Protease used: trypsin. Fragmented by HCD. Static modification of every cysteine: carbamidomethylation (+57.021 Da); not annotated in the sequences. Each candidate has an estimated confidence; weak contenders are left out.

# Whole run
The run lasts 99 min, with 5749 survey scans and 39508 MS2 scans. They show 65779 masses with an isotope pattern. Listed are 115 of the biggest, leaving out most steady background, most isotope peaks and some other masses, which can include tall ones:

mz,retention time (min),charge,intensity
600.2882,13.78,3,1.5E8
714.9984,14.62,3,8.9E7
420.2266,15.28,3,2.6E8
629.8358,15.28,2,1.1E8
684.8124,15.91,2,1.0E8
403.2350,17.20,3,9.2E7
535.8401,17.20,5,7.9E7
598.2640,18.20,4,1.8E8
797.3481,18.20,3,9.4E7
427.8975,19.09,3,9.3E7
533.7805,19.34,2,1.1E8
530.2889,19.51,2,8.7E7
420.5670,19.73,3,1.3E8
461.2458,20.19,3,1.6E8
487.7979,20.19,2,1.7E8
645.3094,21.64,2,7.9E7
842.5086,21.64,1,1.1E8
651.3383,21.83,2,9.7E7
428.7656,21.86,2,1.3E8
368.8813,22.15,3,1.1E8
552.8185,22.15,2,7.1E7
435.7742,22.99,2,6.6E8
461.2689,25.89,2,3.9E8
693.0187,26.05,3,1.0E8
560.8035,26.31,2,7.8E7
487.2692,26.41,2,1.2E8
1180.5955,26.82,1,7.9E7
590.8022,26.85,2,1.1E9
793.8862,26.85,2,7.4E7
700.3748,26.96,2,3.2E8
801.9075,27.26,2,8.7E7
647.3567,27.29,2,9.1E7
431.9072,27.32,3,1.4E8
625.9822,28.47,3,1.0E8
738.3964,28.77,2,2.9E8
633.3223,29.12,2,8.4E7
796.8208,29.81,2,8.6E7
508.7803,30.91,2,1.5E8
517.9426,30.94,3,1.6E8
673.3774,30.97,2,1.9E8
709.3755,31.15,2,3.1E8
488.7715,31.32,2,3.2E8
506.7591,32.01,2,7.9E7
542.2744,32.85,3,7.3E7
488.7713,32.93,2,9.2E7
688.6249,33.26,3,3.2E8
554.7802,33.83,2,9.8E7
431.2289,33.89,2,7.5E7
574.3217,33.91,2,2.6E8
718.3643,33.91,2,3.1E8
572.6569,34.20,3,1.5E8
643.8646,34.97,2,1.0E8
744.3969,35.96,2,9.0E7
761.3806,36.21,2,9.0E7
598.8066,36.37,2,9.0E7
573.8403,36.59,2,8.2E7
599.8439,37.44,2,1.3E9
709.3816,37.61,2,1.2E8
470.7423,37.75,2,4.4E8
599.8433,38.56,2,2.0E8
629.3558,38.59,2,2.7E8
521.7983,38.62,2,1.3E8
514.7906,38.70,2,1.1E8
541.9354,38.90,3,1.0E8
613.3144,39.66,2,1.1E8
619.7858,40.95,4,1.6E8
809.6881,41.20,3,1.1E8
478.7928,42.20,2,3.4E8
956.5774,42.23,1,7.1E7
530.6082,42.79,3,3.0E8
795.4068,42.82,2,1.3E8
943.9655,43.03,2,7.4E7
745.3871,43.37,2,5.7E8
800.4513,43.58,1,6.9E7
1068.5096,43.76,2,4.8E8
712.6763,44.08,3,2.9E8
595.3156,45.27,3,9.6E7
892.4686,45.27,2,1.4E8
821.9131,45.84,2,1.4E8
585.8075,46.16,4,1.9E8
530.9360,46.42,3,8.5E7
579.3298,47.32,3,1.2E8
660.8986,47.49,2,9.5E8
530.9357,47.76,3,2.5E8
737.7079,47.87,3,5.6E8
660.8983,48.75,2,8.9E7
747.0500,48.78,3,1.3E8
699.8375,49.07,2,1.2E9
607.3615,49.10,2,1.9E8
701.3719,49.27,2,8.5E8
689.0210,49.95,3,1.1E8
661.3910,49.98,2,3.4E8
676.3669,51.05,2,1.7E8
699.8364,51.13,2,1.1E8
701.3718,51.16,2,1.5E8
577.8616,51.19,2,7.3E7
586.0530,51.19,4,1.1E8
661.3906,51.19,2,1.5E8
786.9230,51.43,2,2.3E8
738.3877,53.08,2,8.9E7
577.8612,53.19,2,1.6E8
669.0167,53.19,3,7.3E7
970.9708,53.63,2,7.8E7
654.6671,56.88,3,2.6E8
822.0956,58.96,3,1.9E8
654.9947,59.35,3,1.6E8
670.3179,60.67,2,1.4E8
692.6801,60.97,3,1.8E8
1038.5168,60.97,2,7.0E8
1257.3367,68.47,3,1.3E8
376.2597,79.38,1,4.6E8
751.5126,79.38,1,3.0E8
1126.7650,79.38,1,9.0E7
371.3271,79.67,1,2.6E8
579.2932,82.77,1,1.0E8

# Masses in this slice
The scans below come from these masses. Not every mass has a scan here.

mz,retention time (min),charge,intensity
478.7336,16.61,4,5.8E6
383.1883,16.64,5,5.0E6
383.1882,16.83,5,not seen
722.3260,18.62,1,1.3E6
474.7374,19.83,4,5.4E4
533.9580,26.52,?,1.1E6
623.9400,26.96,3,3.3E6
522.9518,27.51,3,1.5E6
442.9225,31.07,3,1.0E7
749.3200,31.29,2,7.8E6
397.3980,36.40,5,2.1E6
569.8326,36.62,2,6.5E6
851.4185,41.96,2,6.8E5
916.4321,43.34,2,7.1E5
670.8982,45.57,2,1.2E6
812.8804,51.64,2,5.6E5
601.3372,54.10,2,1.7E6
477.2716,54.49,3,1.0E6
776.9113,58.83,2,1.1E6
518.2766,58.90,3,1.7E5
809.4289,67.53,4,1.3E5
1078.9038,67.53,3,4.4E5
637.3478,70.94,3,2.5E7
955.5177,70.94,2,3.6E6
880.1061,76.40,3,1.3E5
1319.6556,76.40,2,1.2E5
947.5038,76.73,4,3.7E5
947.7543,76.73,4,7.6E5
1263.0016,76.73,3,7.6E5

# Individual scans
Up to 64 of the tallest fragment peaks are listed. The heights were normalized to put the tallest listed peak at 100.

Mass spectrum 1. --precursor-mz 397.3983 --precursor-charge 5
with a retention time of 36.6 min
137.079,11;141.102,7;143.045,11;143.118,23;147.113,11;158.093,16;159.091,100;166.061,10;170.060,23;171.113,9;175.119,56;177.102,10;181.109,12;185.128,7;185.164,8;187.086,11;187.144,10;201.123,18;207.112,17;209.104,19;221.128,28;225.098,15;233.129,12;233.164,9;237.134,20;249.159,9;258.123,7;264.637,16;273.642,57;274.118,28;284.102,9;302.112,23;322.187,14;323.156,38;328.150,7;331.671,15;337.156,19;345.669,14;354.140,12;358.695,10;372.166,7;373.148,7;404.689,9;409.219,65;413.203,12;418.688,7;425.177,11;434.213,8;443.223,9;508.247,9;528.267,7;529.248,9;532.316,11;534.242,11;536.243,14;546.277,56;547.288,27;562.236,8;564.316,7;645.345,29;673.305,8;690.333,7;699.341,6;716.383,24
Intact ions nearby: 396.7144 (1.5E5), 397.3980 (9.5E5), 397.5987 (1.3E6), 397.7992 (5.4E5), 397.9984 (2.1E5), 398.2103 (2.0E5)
Assignment: KSEHAHYLDWAVHSFR, probability 0.90
Ions assigned:
internal AV-CO	143.118
y1-NH3	158.093
Imm-W	159.091
internal AV	171.113
y1	175.119
internal HA-CO	181.109
internal HA	209.104
internal HS	225.098
internal VH	237.134
internal WA	258.123
y4-H2O++	264.637
y4++	273.642
internal DW-CO	274.118
internal DW	302.112
y2	322.187
b3-NH3	328.150
b6-NH3++	337.156
b6++	345.669
internal SEH	354.140
y6++	358.695
internal AHY	372.166
internal DWA	373.148
y3	409.219
b7-NH3++	418.688
internal SEHA	425.177
y7-NH3++	443.223
y4-H2O	528.267
y4-NH3	529.248
b5-NH3	536.243
y4	546.277
y5	645.345
b6-NH3	673.305
b6	690.333
y6	716.383

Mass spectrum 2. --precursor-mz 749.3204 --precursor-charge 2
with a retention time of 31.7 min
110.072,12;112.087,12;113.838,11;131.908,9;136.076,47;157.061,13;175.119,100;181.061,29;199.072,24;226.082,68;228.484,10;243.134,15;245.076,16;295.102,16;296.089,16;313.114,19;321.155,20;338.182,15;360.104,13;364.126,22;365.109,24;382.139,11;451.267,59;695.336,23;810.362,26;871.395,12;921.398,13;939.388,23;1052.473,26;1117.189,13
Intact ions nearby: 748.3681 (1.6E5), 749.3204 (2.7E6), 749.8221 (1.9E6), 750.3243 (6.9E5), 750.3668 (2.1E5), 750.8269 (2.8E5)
Assignment: ENSDLEDEDLYR, probability 0.99
Ions assigned:
Imm-R-NH3	112.087
Imm-Y	136.076
y1	175.119
b2-H2O	226.082
internal LE	243.134
internal ED	245.076
b3-H2O	313.114
y2-NH3	321.155
y2	338.182
internal DED	360.104
y3	451.267
y5	695.336
y6	810.362
y7-H2O	921.398

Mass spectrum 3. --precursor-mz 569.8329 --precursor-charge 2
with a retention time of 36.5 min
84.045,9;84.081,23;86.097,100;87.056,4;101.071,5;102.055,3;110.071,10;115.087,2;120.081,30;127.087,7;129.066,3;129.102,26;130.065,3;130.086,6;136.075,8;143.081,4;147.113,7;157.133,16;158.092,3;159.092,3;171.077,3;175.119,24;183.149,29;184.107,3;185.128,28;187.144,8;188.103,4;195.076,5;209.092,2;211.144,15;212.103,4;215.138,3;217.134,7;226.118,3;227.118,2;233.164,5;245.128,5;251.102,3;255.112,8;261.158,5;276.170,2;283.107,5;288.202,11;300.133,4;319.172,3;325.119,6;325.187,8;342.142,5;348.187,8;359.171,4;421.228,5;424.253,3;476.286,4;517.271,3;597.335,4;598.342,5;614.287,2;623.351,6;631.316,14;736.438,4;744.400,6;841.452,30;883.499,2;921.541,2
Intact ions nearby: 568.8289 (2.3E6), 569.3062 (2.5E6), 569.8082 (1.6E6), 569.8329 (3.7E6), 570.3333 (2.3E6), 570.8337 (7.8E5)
Assignment: IAIPINVQDR, probability 0.99
Ions assigned:
Imm-Q-NH3	84.045
Imm-L/I	86.097
Imm-N	87.056
Imm-Q	101.071
a2	157.133
y1-NH3	158.092
y1	175.119
b2	185.128
internal PIN	325.187
y7++	421.228
internal PINV	424.253
y4	517.271
y5-NH3	614.287
y5	631.316
y6	744.400
y7	841.452

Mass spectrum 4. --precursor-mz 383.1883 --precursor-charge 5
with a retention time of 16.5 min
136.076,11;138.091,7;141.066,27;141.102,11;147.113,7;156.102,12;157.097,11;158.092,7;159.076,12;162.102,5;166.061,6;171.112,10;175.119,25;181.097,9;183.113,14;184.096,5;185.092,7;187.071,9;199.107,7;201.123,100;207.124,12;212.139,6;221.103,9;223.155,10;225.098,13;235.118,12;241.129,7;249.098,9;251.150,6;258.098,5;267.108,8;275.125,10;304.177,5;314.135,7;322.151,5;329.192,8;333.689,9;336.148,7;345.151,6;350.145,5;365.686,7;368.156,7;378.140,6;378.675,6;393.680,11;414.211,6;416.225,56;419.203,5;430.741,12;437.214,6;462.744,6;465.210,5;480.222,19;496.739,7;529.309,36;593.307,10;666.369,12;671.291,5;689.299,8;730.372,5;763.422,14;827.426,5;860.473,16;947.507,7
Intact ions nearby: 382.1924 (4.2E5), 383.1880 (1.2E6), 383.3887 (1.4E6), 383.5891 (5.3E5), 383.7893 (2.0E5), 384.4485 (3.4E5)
Assignment: ADLPTEHHSPPHISAM(ox)R, probability 0.99
Ions assigned:
y1-NH3	158.092
a2	159.076
y1	175.119
b2	187.071
y2	322.151
y3-CH4SO	329.192
y6-CH4SO++	333.689
y6++	365.686
y7++	414.211
y4-CH4SO	416.225
y8-CH4SO++	430.741
y8++	462.744
y4	480.222
y5-CH4SO	529.309
y5	593.307
y6-CH4SO	666.369
y6	730.372
y7-CH4SO	763.422
y7	827.426
y8-CH4SO	860.473
y9-CH4SO	947.507

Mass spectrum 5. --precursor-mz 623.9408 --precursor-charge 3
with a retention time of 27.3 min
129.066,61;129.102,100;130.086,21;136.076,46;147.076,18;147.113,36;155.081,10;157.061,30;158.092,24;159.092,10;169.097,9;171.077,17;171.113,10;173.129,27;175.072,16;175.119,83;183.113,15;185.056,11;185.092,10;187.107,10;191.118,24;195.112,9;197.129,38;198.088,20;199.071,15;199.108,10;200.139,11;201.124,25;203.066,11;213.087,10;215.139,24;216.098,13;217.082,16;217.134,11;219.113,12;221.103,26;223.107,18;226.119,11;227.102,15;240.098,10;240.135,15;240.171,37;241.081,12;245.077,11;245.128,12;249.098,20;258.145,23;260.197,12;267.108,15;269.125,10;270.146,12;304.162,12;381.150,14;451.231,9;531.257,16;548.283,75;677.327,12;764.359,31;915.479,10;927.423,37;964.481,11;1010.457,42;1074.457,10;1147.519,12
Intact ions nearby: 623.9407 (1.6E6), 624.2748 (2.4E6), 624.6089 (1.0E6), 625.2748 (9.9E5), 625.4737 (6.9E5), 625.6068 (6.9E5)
Assignment: GASSIDQHM(ox)YSEPFER, probability 0.99
Ions assigned:
b2	129.066
Imm-Y	136.076
y1-NH3	158.092
y1	175.119
b3-H2O	198.088
b3	216.098
y3++	226.119
y2	304.162
internal DQH	381.150
y3	451.231
y4-NH3	531.257
y4	548.283
y5	677.327
y6	764.359
y7	927.423
y8-CH4SO	1010.457
y8	1074.457
y9-CH4SO	1147.519

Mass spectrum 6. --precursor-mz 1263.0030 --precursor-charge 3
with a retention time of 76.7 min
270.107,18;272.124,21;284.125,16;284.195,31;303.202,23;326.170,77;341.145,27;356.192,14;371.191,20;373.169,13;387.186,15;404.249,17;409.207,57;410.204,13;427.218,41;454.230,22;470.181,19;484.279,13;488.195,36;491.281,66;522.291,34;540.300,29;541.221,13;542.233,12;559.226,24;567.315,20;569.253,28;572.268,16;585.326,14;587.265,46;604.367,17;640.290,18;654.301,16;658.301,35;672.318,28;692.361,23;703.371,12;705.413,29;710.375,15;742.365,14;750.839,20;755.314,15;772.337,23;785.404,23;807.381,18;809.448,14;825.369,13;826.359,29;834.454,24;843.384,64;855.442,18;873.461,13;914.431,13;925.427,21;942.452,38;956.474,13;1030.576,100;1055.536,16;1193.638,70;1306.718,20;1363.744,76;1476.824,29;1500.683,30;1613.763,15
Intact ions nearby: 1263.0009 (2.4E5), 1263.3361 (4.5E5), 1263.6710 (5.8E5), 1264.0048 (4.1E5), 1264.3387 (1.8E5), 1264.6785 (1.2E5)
Assignment: AEATDVANAVLDGSDAILLGAETLIGLYPVETISTVGK, probability 0.99
Ions assigned:
b3	272.124
internal AVL	284.195
y3	303.202
internal PVE	326.170
internal VANA	356.192
internal LGAE	371.191
b4	373.169
internal ATDV	387.186
y4	404.249
internal PVET	427.218
b5-H2O	470.181
b5	488.195
y5	491.281
internal PVETI	540.300
b6-H2O	569.253
b6	587.265
y6	604.367
b7-H2O	640.290
b7	658.301
y7	705.413
b8-NH3	755.314
b8	772.337
b9-H2O	825.369
b9-NH3	826.359
y8	834.454
b9	843.384
b10-NH3	925.427
b10	942.452
y10	1030.576
b11	1055.536
y11	1193.638
y12	1306.718
y13	1363.744
y14	1476.824
b16	1500.683
b17	1613.763

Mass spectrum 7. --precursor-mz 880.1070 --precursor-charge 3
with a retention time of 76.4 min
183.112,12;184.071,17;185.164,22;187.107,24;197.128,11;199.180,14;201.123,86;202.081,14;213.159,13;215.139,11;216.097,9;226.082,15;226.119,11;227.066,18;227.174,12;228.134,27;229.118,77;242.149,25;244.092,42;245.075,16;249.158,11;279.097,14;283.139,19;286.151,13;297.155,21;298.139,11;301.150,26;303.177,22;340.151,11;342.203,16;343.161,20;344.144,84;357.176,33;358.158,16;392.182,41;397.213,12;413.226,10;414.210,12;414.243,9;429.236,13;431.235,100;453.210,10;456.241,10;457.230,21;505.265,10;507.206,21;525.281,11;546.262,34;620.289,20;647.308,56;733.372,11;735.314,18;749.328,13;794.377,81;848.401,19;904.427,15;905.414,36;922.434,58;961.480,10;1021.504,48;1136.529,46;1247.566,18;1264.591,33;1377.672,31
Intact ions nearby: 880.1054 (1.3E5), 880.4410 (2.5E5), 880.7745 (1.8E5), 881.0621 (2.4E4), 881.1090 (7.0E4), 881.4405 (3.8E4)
Assignment: VEDLYDLINSVIQDVQFTDQQR, probability 0.99
Ions assigned:
internal NS-H2O	184.071
internal VI-CO	185.164
internal SV	187.107
internal LI-CO	199.180
a2	201.123
internal NS	202.081
internal VI	213.159
internal QD-CO	216.097
internal ED-H2O	227.066
internal LI	227.174
internal IN	228.134
b2	229.118
internal IQ	242.149
internal QD	244.092
internal ED	245.075
internal YD	279.097
internal NSV-H2O	283.139
y2-NH3	286.151
internal NSV	301.150
y2	303.177
internal EDL-H2O	340.151
internal DLI	342.203
internal QDV	343.161
b3	344.144
internal IQD	357.176
internal EDL	358.158
internal DLY	392.182
y3-H2O	413.226
y3-NH3	414.210
a4	429.236
y3	431.235
y7-NH3++	453.210
internal DLIN	456.241
b4	457.230
internal LYDL	505.265
internal DLYD	507.206
y4	546.262
b5	620.289
y5	647.308
b6	735.314
y6	794.377
b7	848.401
y7-H2O	904.427
y7-NH3	905.414
y7	922.434
b8	961.480
y8	1021.504
y9	1136.529
y10-NH3	1247.566
y10	1264.591
y11	1377.672

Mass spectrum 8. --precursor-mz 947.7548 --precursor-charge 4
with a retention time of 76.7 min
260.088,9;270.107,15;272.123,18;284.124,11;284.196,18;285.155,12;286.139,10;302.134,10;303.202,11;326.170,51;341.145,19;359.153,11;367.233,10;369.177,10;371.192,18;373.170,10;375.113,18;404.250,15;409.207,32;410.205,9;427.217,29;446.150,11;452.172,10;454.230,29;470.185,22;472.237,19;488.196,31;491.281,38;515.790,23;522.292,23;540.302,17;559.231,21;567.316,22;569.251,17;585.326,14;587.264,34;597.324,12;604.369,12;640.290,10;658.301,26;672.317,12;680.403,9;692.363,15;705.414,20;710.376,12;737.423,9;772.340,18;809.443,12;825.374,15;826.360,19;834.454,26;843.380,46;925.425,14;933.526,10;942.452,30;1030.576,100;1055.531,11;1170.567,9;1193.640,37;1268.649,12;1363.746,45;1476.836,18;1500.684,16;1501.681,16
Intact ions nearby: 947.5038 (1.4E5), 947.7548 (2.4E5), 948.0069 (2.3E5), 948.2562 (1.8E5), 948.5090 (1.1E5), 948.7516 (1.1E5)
Assignment: AEATDVANAVLDGSDAILLGAETLIGLYPVETISTVGK selected as M+1, probability 0.99
Ions assigned:
internal DGS	260.088
b3	272.123
internal EAT-H2O	284.124
internal AVL	284.196
internal VAN	285.155
internal DVA	286.139
internal EAT	302.134
y3	303.202
internal PVE	326.170
internal GAET	359.153
internal LGAE	371.192
b4	373.170
internal DGSD	375.113
y4	404.250
internal PVET	427.217
b5-H2O	470.185
b5	488.196
y5	491.281
y10++	515.790
internal PVETI	540.302
b6-H2O	569.251
b6	587.264
y11++	597.324
y6	604.369
b7-H2O	640.290
b7	658.301
y7	705.414
b8	772.340
b9-H2O	825.374
b9-NH3	826.360
y8	834.454
b9	843.380
b10-NH3	925.425
y9	933.526
b10	942.452
y10	1030.576
b11	1055.531
b12	1170.567
y11	1193.640
y13	1363.746
y14	1476.836
b16	1500.684
b16 13C	1501.681

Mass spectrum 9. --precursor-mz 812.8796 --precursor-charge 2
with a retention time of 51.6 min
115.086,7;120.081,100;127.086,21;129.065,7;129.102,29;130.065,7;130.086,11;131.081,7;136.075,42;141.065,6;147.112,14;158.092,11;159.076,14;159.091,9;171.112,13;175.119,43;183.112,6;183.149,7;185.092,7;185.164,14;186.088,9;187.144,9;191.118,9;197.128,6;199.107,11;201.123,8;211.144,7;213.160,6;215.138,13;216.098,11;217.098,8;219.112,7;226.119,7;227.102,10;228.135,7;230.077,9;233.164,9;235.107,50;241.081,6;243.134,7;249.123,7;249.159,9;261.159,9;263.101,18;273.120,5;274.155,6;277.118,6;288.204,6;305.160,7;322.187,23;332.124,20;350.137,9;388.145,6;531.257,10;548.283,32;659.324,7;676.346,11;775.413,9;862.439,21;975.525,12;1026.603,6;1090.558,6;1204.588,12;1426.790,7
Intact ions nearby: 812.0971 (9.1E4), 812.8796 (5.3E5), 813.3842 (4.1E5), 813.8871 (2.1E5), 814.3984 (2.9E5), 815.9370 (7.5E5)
Assignment: DFSANDLSVQPEFR, probability 0.90
Ions assigned:
Imm-F	120.081
internal SA-CO	131.081
internal SA-H2O	141.065
y1-NH3	158.092
internal SA	159.076
y1	175.119
internal LS-H2O	183.112
internal AN	186.088
internal PE-CO	199.107
internal LS	201.123
internal QP	226.119
internal PE	227.102
internal VQ	228.135
internal ND	230.077
a2	235.107
internal EF-CO	249.123
b2	263.101
internal SAN	273.120
internal EF	277.118
y2-NH3	305.160
y2	322.187
b3-H2O	332.124
b3	350.137
internal SAND	388.145
y4-NH3	531.257
y4	548.283
y5-NH3	659.324
y5	676.346
y6	775.413
y7	862.439
y8	975.525
y9	1090.558
y10	1204.588

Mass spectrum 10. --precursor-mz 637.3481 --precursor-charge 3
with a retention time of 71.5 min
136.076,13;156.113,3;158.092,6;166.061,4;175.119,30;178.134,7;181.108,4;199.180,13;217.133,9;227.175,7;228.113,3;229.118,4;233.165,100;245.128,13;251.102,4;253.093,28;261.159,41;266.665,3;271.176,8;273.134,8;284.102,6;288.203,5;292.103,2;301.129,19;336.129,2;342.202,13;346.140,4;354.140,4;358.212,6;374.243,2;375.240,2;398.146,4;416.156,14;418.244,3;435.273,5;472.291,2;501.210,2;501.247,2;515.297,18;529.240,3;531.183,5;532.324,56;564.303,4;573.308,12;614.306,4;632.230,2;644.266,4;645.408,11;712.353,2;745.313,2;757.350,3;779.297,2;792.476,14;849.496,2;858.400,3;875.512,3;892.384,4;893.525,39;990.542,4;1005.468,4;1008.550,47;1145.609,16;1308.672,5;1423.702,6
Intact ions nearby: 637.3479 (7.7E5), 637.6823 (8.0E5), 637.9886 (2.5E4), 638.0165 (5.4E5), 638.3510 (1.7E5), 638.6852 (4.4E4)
Assignment: LFILDYHDTFIPFLR, probability 0.99
Ions assigned:
Imm-Y	136.076
y1-NH3	158.092
y1	175.119
internal IL-CO	199.180
internal PF-CO	217.133
internal IL	227.175
internal LD	229.118
a2	233.165
internal PF	245.128
internal HD	253.093
b2	261.159
y4++	266.665
y2-NH3	271.176
internal YH-CO	273.134
y2	288.203
internal YH	301.129
internal HDT-H2O	336.129
internal ILD	342.202
internal HDT	354.140
internal FIP	358.212
b3	374.243
internal DYH	416.156
y3-NH3	418.244
y3	435.273
internal HDTF	501.210
y4-NH3	515.297
internal LDYH	529.240
internal DYHD	531.183
y4	532.324
y9-H2O++	564.303
y9++	573.308
y5	645.408
y11++	712.353
y6	792.476
y7-H2O	875.512
y7	893.525
y8-H2O	990.542
y8	1008.550
y9	1145.609
y10	1308.672
y11	1423.702

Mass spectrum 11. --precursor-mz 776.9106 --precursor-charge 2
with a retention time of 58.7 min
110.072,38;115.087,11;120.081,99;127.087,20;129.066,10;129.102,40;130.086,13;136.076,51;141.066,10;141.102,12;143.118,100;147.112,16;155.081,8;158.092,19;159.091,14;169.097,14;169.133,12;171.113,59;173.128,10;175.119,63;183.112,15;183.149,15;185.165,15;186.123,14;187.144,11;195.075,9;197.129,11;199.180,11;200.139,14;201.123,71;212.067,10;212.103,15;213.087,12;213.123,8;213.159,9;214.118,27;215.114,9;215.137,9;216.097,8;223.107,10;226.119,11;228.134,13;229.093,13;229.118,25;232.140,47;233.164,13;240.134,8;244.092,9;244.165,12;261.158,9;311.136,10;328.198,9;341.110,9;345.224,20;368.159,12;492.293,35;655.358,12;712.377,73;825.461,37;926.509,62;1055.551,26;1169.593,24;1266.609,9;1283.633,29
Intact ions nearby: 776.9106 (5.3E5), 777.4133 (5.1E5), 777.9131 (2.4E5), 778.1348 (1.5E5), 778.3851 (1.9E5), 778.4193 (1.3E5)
Assignment: GIVNNETLGYFIGR, probability 0.99
Ions assigned:
Imm-F	120.081
Imm-Y	136.076
a2	143.118
y1-NH3	158.092
b2	171.113
y1	175.119
internal IV-CO	185.165
internal VN-CO	186.123
internal TL-CO	187.144
internal TL-H2O	197.129
internal IV	213.159
internal VN	214.118
y2-NH3	215.114
internal TL	215.137
internal NE-CO	216.097
internal NN	229.093
y2	232.140
internal FI-CO	233.164
internal NE	244.092
internal FI	261.158
internal YF	311.136
y3-NH3	328.198
y3	345.224
internal GYF	368.159
y4	492.293
y5	655.358
y6	712.377
y7	825.461
y8	926.509
y9	1055.551
y10	1169.593
y11-NH3	1266.609
y11	1283.633

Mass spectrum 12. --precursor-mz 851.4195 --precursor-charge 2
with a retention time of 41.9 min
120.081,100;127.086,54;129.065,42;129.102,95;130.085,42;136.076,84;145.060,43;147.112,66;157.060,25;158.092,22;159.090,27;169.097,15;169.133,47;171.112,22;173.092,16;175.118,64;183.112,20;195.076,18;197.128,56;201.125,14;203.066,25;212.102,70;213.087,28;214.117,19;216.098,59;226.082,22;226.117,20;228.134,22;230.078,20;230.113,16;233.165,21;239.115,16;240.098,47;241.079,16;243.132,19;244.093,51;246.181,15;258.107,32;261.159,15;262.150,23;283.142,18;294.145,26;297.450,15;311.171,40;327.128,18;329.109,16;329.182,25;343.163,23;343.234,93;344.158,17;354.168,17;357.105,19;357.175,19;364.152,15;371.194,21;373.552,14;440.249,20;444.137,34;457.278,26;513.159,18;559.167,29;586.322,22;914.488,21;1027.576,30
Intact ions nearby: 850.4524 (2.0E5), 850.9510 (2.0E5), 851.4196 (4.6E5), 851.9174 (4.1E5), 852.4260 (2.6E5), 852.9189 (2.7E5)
Assignment: SGSDDNVISQIENPVK, probability 0.99
Ions assigned:
y1-H2O	129.102
y1-NH3	130.085
b2	145.060
y1	147.112
y2	246.181
internal NPV	311.171
b4-H2O	329.109
internal ISQ	329.182
y3	343.234
internal IEN	357.175
internal QIE	371.194
y4-NH3	440.249
b5-H2O	444.137
y4	457.278
b6-NH3	559.167
y5	586.322
y8	914.488
y9	1027.576

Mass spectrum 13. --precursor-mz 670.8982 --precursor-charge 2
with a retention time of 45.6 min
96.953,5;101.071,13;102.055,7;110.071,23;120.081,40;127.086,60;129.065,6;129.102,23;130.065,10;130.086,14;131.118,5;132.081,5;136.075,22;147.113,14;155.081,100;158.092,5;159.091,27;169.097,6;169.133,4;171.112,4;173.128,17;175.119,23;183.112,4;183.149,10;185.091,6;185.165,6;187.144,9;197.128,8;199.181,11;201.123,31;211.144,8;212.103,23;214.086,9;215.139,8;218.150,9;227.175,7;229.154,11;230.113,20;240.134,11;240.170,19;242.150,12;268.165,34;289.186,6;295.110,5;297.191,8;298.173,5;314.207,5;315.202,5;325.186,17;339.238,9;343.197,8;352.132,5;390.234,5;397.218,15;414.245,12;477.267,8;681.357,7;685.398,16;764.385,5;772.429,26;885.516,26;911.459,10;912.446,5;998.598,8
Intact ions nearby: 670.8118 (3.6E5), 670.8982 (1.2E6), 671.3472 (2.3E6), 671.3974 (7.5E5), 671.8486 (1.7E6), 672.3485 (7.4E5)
Assignment: GATLLLSGTLPAAR, probability 0.99
Ions assigned:
a2	101.071
b2	129.065
y1-NH3	158.092
y1	175.119
b3-H2O	212.103
b3	230.113
internal PAA	240.134
internal LLS	314.207
a4	315.202
b4-H2O	325.186
b4	343.197
y4-NH3	397.218
y4	414.245
y7	685.398
y8	772.429
y9	885.516
y10	998.598
Probable second peptide in the scan: GPLVFM(ox)GFSTAAK, 2+, precursor 671.35. Ions: y1 147.113, b2 155.081, y2 218.150, b3 268.165, y3 289.186, y4 390.234, y5 477.267, y7 681.357

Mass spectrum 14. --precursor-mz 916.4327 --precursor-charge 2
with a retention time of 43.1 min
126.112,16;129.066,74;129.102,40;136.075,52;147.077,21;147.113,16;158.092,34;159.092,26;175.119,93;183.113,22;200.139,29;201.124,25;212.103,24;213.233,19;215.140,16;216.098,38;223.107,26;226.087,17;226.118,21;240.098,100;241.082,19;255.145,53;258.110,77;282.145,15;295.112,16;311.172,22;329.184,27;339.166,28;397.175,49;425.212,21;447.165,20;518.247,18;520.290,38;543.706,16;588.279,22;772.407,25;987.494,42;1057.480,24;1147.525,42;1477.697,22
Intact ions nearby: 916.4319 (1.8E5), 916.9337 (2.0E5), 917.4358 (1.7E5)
Assignment: EQVTNLCTNALYSYR, probability 0.99
Ions assigned:
Imm-Y	136.075
y1-NH3	158.092
y1	175.119
internal VT-H2O	183.113
internal VT	201.124
internal TN	216.098
b2-H2O	240.098
b2-NH3	241.082
b2	258.110
a3	329.184
b3-H2O	339.166
y3	425.212
internal CTNA	447.165
y4	588.279
y6	772.407
y8	987.494
y9	1147.525

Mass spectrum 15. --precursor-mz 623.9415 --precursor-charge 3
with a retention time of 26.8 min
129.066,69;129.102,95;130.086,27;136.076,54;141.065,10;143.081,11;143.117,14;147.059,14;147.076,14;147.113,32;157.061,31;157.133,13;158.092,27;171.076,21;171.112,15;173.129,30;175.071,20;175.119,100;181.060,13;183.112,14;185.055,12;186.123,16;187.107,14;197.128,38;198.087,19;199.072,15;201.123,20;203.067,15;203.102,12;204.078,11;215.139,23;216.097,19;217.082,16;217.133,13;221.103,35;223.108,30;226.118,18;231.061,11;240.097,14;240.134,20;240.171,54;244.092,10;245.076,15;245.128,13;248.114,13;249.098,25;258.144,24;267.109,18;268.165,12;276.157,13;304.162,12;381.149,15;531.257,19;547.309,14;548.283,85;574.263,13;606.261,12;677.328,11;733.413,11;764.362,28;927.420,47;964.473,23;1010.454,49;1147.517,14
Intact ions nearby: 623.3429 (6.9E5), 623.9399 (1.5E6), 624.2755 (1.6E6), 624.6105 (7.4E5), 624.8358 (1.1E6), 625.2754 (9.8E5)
The same precursor as scan 5. Shared peaks include scan 5's b3, y1, y2, y3++, y4, y5, y6 and y7.
Assignment: GASSIDQHM(ox)YSEPFER, probability 0.99
Ions assigned:
b2	129.066
Imm-Y	136.076
y1-NH3	158.092
y1	175.119
b3-H2O	198.087
b3	216.097
y3++	226.118
y2	304.162
internal DQH	381.149
y4-NH3	531.257
y4	548.283
y9-CH4SO++	574.263
y9++	606.261
y5	677.328
y6	764.362
y7	927.420
y8-CH4SO	1010.454
y9-CH4SO	1147.517

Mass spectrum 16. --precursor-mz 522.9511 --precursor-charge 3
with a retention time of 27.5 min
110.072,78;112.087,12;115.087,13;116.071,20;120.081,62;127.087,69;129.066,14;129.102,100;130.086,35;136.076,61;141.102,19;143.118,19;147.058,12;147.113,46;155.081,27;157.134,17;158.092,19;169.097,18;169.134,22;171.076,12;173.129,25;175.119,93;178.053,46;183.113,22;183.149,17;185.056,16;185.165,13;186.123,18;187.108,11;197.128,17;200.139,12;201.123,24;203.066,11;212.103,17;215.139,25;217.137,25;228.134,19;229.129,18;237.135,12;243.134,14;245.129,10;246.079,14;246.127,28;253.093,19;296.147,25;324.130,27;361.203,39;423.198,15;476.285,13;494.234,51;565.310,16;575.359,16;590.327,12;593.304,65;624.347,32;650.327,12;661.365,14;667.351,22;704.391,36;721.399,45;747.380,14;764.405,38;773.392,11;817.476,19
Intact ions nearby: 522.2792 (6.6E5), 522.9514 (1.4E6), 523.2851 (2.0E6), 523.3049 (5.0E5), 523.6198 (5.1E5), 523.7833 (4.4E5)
Assignment: AVAHDVPIPGYK(carb)TR, probability 0.40; or none of these, probability 0.60
Ions assigned:
Imm-H	110.072
Imm-R-NH3	112.087
Imm-Y	136.076
a2	143.118
y1-NH3	158.092
y1	175.119
internal AHD	324.130
internal VAHD	423.198
b5	494.234
a6	565.310
b6	593.304
y5-NH3	650.327
y5	667.351
y6-NH3	747.380
y6	764.405

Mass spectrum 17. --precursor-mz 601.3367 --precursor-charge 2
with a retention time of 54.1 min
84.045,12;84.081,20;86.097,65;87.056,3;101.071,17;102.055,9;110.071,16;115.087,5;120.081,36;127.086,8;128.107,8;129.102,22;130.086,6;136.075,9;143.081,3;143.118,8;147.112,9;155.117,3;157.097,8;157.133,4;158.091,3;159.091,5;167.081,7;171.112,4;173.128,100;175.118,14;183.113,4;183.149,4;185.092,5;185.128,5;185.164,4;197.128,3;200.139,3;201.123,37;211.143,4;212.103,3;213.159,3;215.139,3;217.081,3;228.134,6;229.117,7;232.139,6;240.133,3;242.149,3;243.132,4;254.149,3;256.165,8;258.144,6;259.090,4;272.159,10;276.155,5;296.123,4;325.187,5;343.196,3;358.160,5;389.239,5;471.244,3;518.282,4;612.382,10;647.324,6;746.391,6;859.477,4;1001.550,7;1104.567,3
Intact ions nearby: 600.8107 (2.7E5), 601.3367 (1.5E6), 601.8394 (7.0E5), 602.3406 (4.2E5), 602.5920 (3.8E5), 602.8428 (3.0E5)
Assignment: TVAALVEELEK, probability 0.99
Ions assigned:
Imm-E-H2O	84.045
Imm-K-NH3	84.081
Imm-L/I	86.097
Imm-E	102.055
internal AA-CO	115.087
y1-H2O	129.102
y1-NH3	130.086
internal AA	143.081
internal VA-CO	143.118
y1	147.112
internal AL-CO	157.133
internal VA	171.112
a2	173.128
b2-H2O	183.113
internal AL	185.128
internal LV-CO	185.164
b2	201.123
internal LV	213.159
internal EL-CO	215.139
internal VE	229.117
internal VAA	242.149
internal EL	243.132
b3-H2O	254.149
internal AAL	256.165
y2-H2O	258.144
internal EE	259.090
b3	272.159
y2	276.155
b4-H2O	325.187
b4	343.196
internal VEE	358.160
y3	389.239
internal LVEE	471.244
y4	518.282
y5	647.324
y6	746.391
y7	859.477
y9	1001.550

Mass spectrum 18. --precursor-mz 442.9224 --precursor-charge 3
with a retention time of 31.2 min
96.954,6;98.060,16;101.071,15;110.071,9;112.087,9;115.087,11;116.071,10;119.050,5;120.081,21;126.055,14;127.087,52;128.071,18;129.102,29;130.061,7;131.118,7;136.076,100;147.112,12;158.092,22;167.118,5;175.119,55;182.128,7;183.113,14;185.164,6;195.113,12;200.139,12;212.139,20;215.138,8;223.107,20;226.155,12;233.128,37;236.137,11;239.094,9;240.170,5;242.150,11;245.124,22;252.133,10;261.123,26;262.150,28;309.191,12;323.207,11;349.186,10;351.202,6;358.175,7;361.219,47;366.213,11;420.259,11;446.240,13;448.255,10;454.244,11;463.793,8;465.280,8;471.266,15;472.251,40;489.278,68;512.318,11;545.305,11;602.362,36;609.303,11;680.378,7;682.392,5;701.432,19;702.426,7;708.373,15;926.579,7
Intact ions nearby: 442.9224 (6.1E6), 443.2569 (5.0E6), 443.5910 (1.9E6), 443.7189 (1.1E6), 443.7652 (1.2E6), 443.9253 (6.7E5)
Assignment: M(ox)LGKRPRPPMK, probability 0.40; or LSLNPPRTSSVR, probability 0.10; or none of these, probability 0.50
More than one peptide fits the precursor and some of the fragments.
Ions assigned, assuming the first:
Imm-R-NH3	112.087
y1-H2O	129.102
y1	147.112
a2	233.128
b2	261.123
y3-NH3	358.175
b4	446.240
y4	472.251
y6-NH3	708.373

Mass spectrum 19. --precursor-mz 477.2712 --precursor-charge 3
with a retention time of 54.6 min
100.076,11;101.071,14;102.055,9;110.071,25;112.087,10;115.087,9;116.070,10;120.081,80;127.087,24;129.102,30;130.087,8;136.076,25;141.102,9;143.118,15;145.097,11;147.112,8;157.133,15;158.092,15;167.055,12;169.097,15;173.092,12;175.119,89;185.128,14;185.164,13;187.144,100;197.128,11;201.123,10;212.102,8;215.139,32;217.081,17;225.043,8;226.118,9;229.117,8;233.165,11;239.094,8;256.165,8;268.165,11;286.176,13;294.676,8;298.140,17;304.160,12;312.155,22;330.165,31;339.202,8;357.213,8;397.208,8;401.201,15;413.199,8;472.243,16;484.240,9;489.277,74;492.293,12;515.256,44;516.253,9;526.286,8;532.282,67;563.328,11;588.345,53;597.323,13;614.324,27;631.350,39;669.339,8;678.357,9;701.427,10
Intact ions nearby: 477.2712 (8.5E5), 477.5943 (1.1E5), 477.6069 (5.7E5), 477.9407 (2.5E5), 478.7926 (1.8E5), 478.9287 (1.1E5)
Assignment: unassigned

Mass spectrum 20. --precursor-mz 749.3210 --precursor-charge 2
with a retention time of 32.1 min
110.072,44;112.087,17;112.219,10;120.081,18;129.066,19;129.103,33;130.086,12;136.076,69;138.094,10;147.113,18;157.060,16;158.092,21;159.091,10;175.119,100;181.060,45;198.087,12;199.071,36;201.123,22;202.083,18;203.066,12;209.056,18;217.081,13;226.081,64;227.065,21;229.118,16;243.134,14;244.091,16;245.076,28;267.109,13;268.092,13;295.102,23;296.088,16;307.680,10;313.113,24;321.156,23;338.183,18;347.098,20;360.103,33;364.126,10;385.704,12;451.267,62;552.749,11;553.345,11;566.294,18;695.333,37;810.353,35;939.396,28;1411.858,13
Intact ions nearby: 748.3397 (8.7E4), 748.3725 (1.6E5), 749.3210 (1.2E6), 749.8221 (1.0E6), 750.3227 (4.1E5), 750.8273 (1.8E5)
The same precursor as scan 2 and at about the same time. Recurring here: scan 2's y1, y2, y3, y5 and y6.
Assignment: ENSDLEDEDLYR, probability 0.99
Ions assigned:
Imm-R-NH3	112.087
Imm-Y	136.076
y1-NH3	158.092
y1	175.119
internal DL-CO	201.123
internal NS	202.083
internal SD	203.066
internal ED-CO	217.081
b2-H2O	226.081
b2-NH3	227.065
internal DL	229.118
internal LE	243.134
b2	244.091
internal ED	245.076
b3-H2O	313.113
y2-NH3	321.156
y2	338.183
internal DED	360.103
y3	451.267
y4	566.294
y5	695.333
y6	810.353
y7	939.396

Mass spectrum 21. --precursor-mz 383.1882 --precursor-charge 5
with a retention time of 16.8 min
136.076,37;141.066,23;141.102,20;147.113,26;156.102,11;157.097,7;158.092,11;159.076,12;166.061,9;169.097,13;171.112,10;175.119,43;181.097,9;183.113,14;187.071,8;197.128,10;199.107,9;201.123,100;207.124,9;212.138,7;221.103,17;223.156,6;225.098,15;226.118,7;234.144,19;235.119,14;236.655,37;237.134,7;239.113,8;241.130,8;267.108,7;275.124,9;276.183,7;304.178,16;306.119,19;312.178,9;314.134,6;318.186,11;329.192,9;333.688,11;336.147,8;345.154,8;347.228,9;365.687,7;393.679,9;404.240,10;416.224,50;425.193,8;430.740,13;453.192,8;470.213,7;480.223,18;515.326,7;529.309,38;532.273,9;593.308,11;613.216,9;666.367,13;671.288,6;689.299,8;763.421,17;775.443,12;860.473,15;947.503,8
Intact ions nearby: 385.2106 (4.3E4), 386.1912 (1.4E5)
The same precursor as scan 4 and at about the same time. Recurring here: scan 4's b2, y1, y4, y5 and y6++.
Assignment: ADLPTEHHSPPHISAM(ox)R, probability 0.90
Ions assigned:
y1-NH3	158.092
a2	159.076
y1	175.119
b2	187.071
y3-CH4SO	329.192
y6-CH4SO++	333.688
y6++	365.687
y4-CH4SO	416.224
y4	480.223
y5-CH4SO	529.309
y5	593.308
y6-CH4SO	666.367
y7-CH4SO	763.421
y8-CH4SO	860.473
y9-CH4SO	947.503

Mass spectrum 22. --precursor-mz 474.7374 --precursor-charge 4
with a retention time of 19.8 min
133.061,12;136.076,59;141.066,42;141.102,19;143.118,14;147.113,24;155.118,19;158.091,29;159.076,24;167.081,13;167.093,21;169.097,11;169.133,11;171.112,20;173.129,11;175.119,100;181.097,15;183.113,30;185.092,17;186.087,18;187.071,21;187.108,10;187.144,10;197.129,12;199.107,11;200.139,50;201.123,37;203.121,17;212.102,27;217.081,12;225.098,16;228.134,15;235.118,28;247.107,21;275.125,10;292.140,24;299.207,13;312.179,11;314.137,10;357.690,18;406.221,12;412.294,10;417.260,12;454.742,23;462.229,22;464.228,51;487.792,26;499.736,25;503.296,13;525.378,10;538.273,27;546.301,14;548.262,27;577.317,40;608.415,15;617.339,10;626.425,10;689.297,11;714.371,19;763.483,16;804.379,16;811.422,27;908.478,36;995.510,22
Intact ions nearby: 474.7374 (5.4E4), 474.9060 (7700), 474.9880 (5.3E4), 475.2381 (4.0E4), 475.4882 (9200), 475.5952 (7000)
Relative to scan 21, this peptide measures about 15.98 Da lighter. The peaks in common include scan 21's b2 and y1. Shifted by that mass, divided by the ion's charge: scan 21's y4 to 464.228, y5 to 577.317, y6++ to 357.690.
Assignment: ADLPTEHHSPPHISAMR, probability 0.99
Ions assigned:
y1-NH3	158.091
a2	159.076
y1	175.119
b2	187.071
y6++	357.690
y7++	406.221
y8++	454.742
y4	464.228
y5	577.317
internal PTEHHS	689.297
y6	714.371
y7	811.422
y8	908.478
y9	995.510

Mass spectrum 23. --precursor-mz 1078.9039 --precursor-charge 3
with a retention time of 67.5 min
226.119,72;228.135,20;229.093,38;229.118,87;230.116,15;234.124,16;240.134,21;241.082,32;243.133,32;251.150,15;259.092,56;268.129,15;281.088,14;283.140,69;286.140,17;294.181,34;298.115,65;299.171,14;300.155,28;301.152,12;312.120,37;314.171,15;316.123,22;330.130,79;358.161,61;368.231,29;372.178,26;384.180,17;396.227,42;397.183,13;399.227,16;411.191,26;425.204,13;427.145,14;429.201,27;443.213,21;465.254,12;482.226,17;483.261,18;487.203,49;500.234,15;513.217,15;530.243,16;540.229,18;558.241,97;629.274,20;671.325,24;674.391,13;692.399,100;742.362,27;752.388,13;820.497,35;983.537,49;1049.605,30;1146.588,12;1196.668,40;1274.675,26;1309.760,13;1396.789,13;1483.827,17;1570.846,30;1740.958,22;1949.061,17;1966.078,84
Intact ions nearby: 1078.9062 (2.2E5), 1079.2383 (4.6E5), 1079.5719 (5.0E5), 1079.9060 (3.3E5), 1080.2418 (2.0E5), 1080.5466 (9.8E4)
Assignment: DLEEAIALNNSVPQGLSSSIFTQKPSTIFK, probability 0.99
Ions assigned:
internal PQ	226.119
internal LN	228.135
internal NN	229.093
b2	229.118
internal EE-H2O	241.082
internal LE	243.133
internal EE	259.092
internal PST-H2O	268.129
internal PQG	283.140
internal PST	286.140
y2	294.181
internal NNS-H2O	298.115
internal ALN	299.171
internal NSV	301.152
internal EEA-H2O	312.120
internal EAI	314.171
internal NNS	316.123
internal EEA	330.130
b3	358.161
internal LEE	372.178
internal PQGL	396.227
internal PSTI	399.227
internal LEEA	443.213
b4	487.203
a5	530.243
b5-H2O	540.229
b5	558.241
b6	671.325
y6-H2O	674.391
y6	692.399
b7	742.362
y7	820.497
y18++	983.537
y9	1049.605
y10	1196.668
y11	1309.760
y12	1396.789
y13	1483.827
y14	1570.846
y16	1740.958
y18-NH3	1949.061
y18	1966.078

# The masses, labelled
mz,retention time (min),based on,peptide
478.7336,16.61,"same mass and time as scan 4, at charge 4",ADLPTEHHSPPHISAM(ox)R
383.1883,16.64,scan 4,ADLPTEHHSPPHISAM(ox)R
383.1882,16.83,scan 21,ADLPTEHHSPPHISAM(ox)R
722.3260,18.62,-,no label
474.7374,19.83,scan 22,ADLPTEHHSPPHISAMR
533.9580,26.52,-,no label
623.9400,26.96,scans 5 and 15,GASSIDQHM(ox)YSEPFER
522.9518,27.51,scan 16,AVAHDVPIPGYK(carb)TR (only a guess)
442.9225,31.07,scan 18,M(ox)LGKRPRPPMK (only a guess)
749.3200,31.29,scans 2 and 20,ENSDLEDEDLYR
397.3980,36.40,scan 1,KSEHAHYLDWAVHSFR
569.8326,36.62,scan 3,IAIPINVQDR
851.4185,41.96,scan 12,SGSDDNVISQIENPVK
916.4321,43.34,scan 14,EQVTNLCTNALYSYR
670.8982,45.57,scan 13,GATLLLSGTLPAAR
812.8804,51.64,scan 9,DFSANDLSVQPEFR
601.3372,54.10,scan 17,TVAALVEELEK
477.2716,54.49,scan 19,no label
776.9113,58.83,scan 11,GIVNNETLGYFIGR
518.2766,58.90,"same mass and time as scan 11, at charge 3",GIVNNETLGYFIGR
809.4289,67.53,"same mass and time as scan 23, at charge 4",DLEEAIALNNSVPQGLSSSIFTQKPSTIFK
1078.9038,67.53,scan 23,DLEEAIALNNSVPQGLSSSIFTQKPSTIFK
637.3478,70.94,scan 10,LFILDYHDTFIPFLR
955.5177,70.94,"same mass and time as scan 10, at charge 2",LFILDYHDTFIPFLR
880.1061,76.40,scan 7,VEDLYDLINSVIQDVQFTDQQR
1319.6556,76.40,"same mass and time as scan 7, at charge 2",VEDLYDLINSVIQDVQFTDQQR
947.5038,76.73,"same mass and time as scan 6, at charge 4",AEATDVANAVLDGSDAILLGAETLIGLYPVETISTVGK
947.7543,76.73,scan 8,AEATDVANAVLDGSDAILLGAETLIGLYPVETISTVGK selected as M+1
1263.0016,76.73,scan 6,AEATDVANAVLDGSDAILLGAETLIGLYPVETISTVGK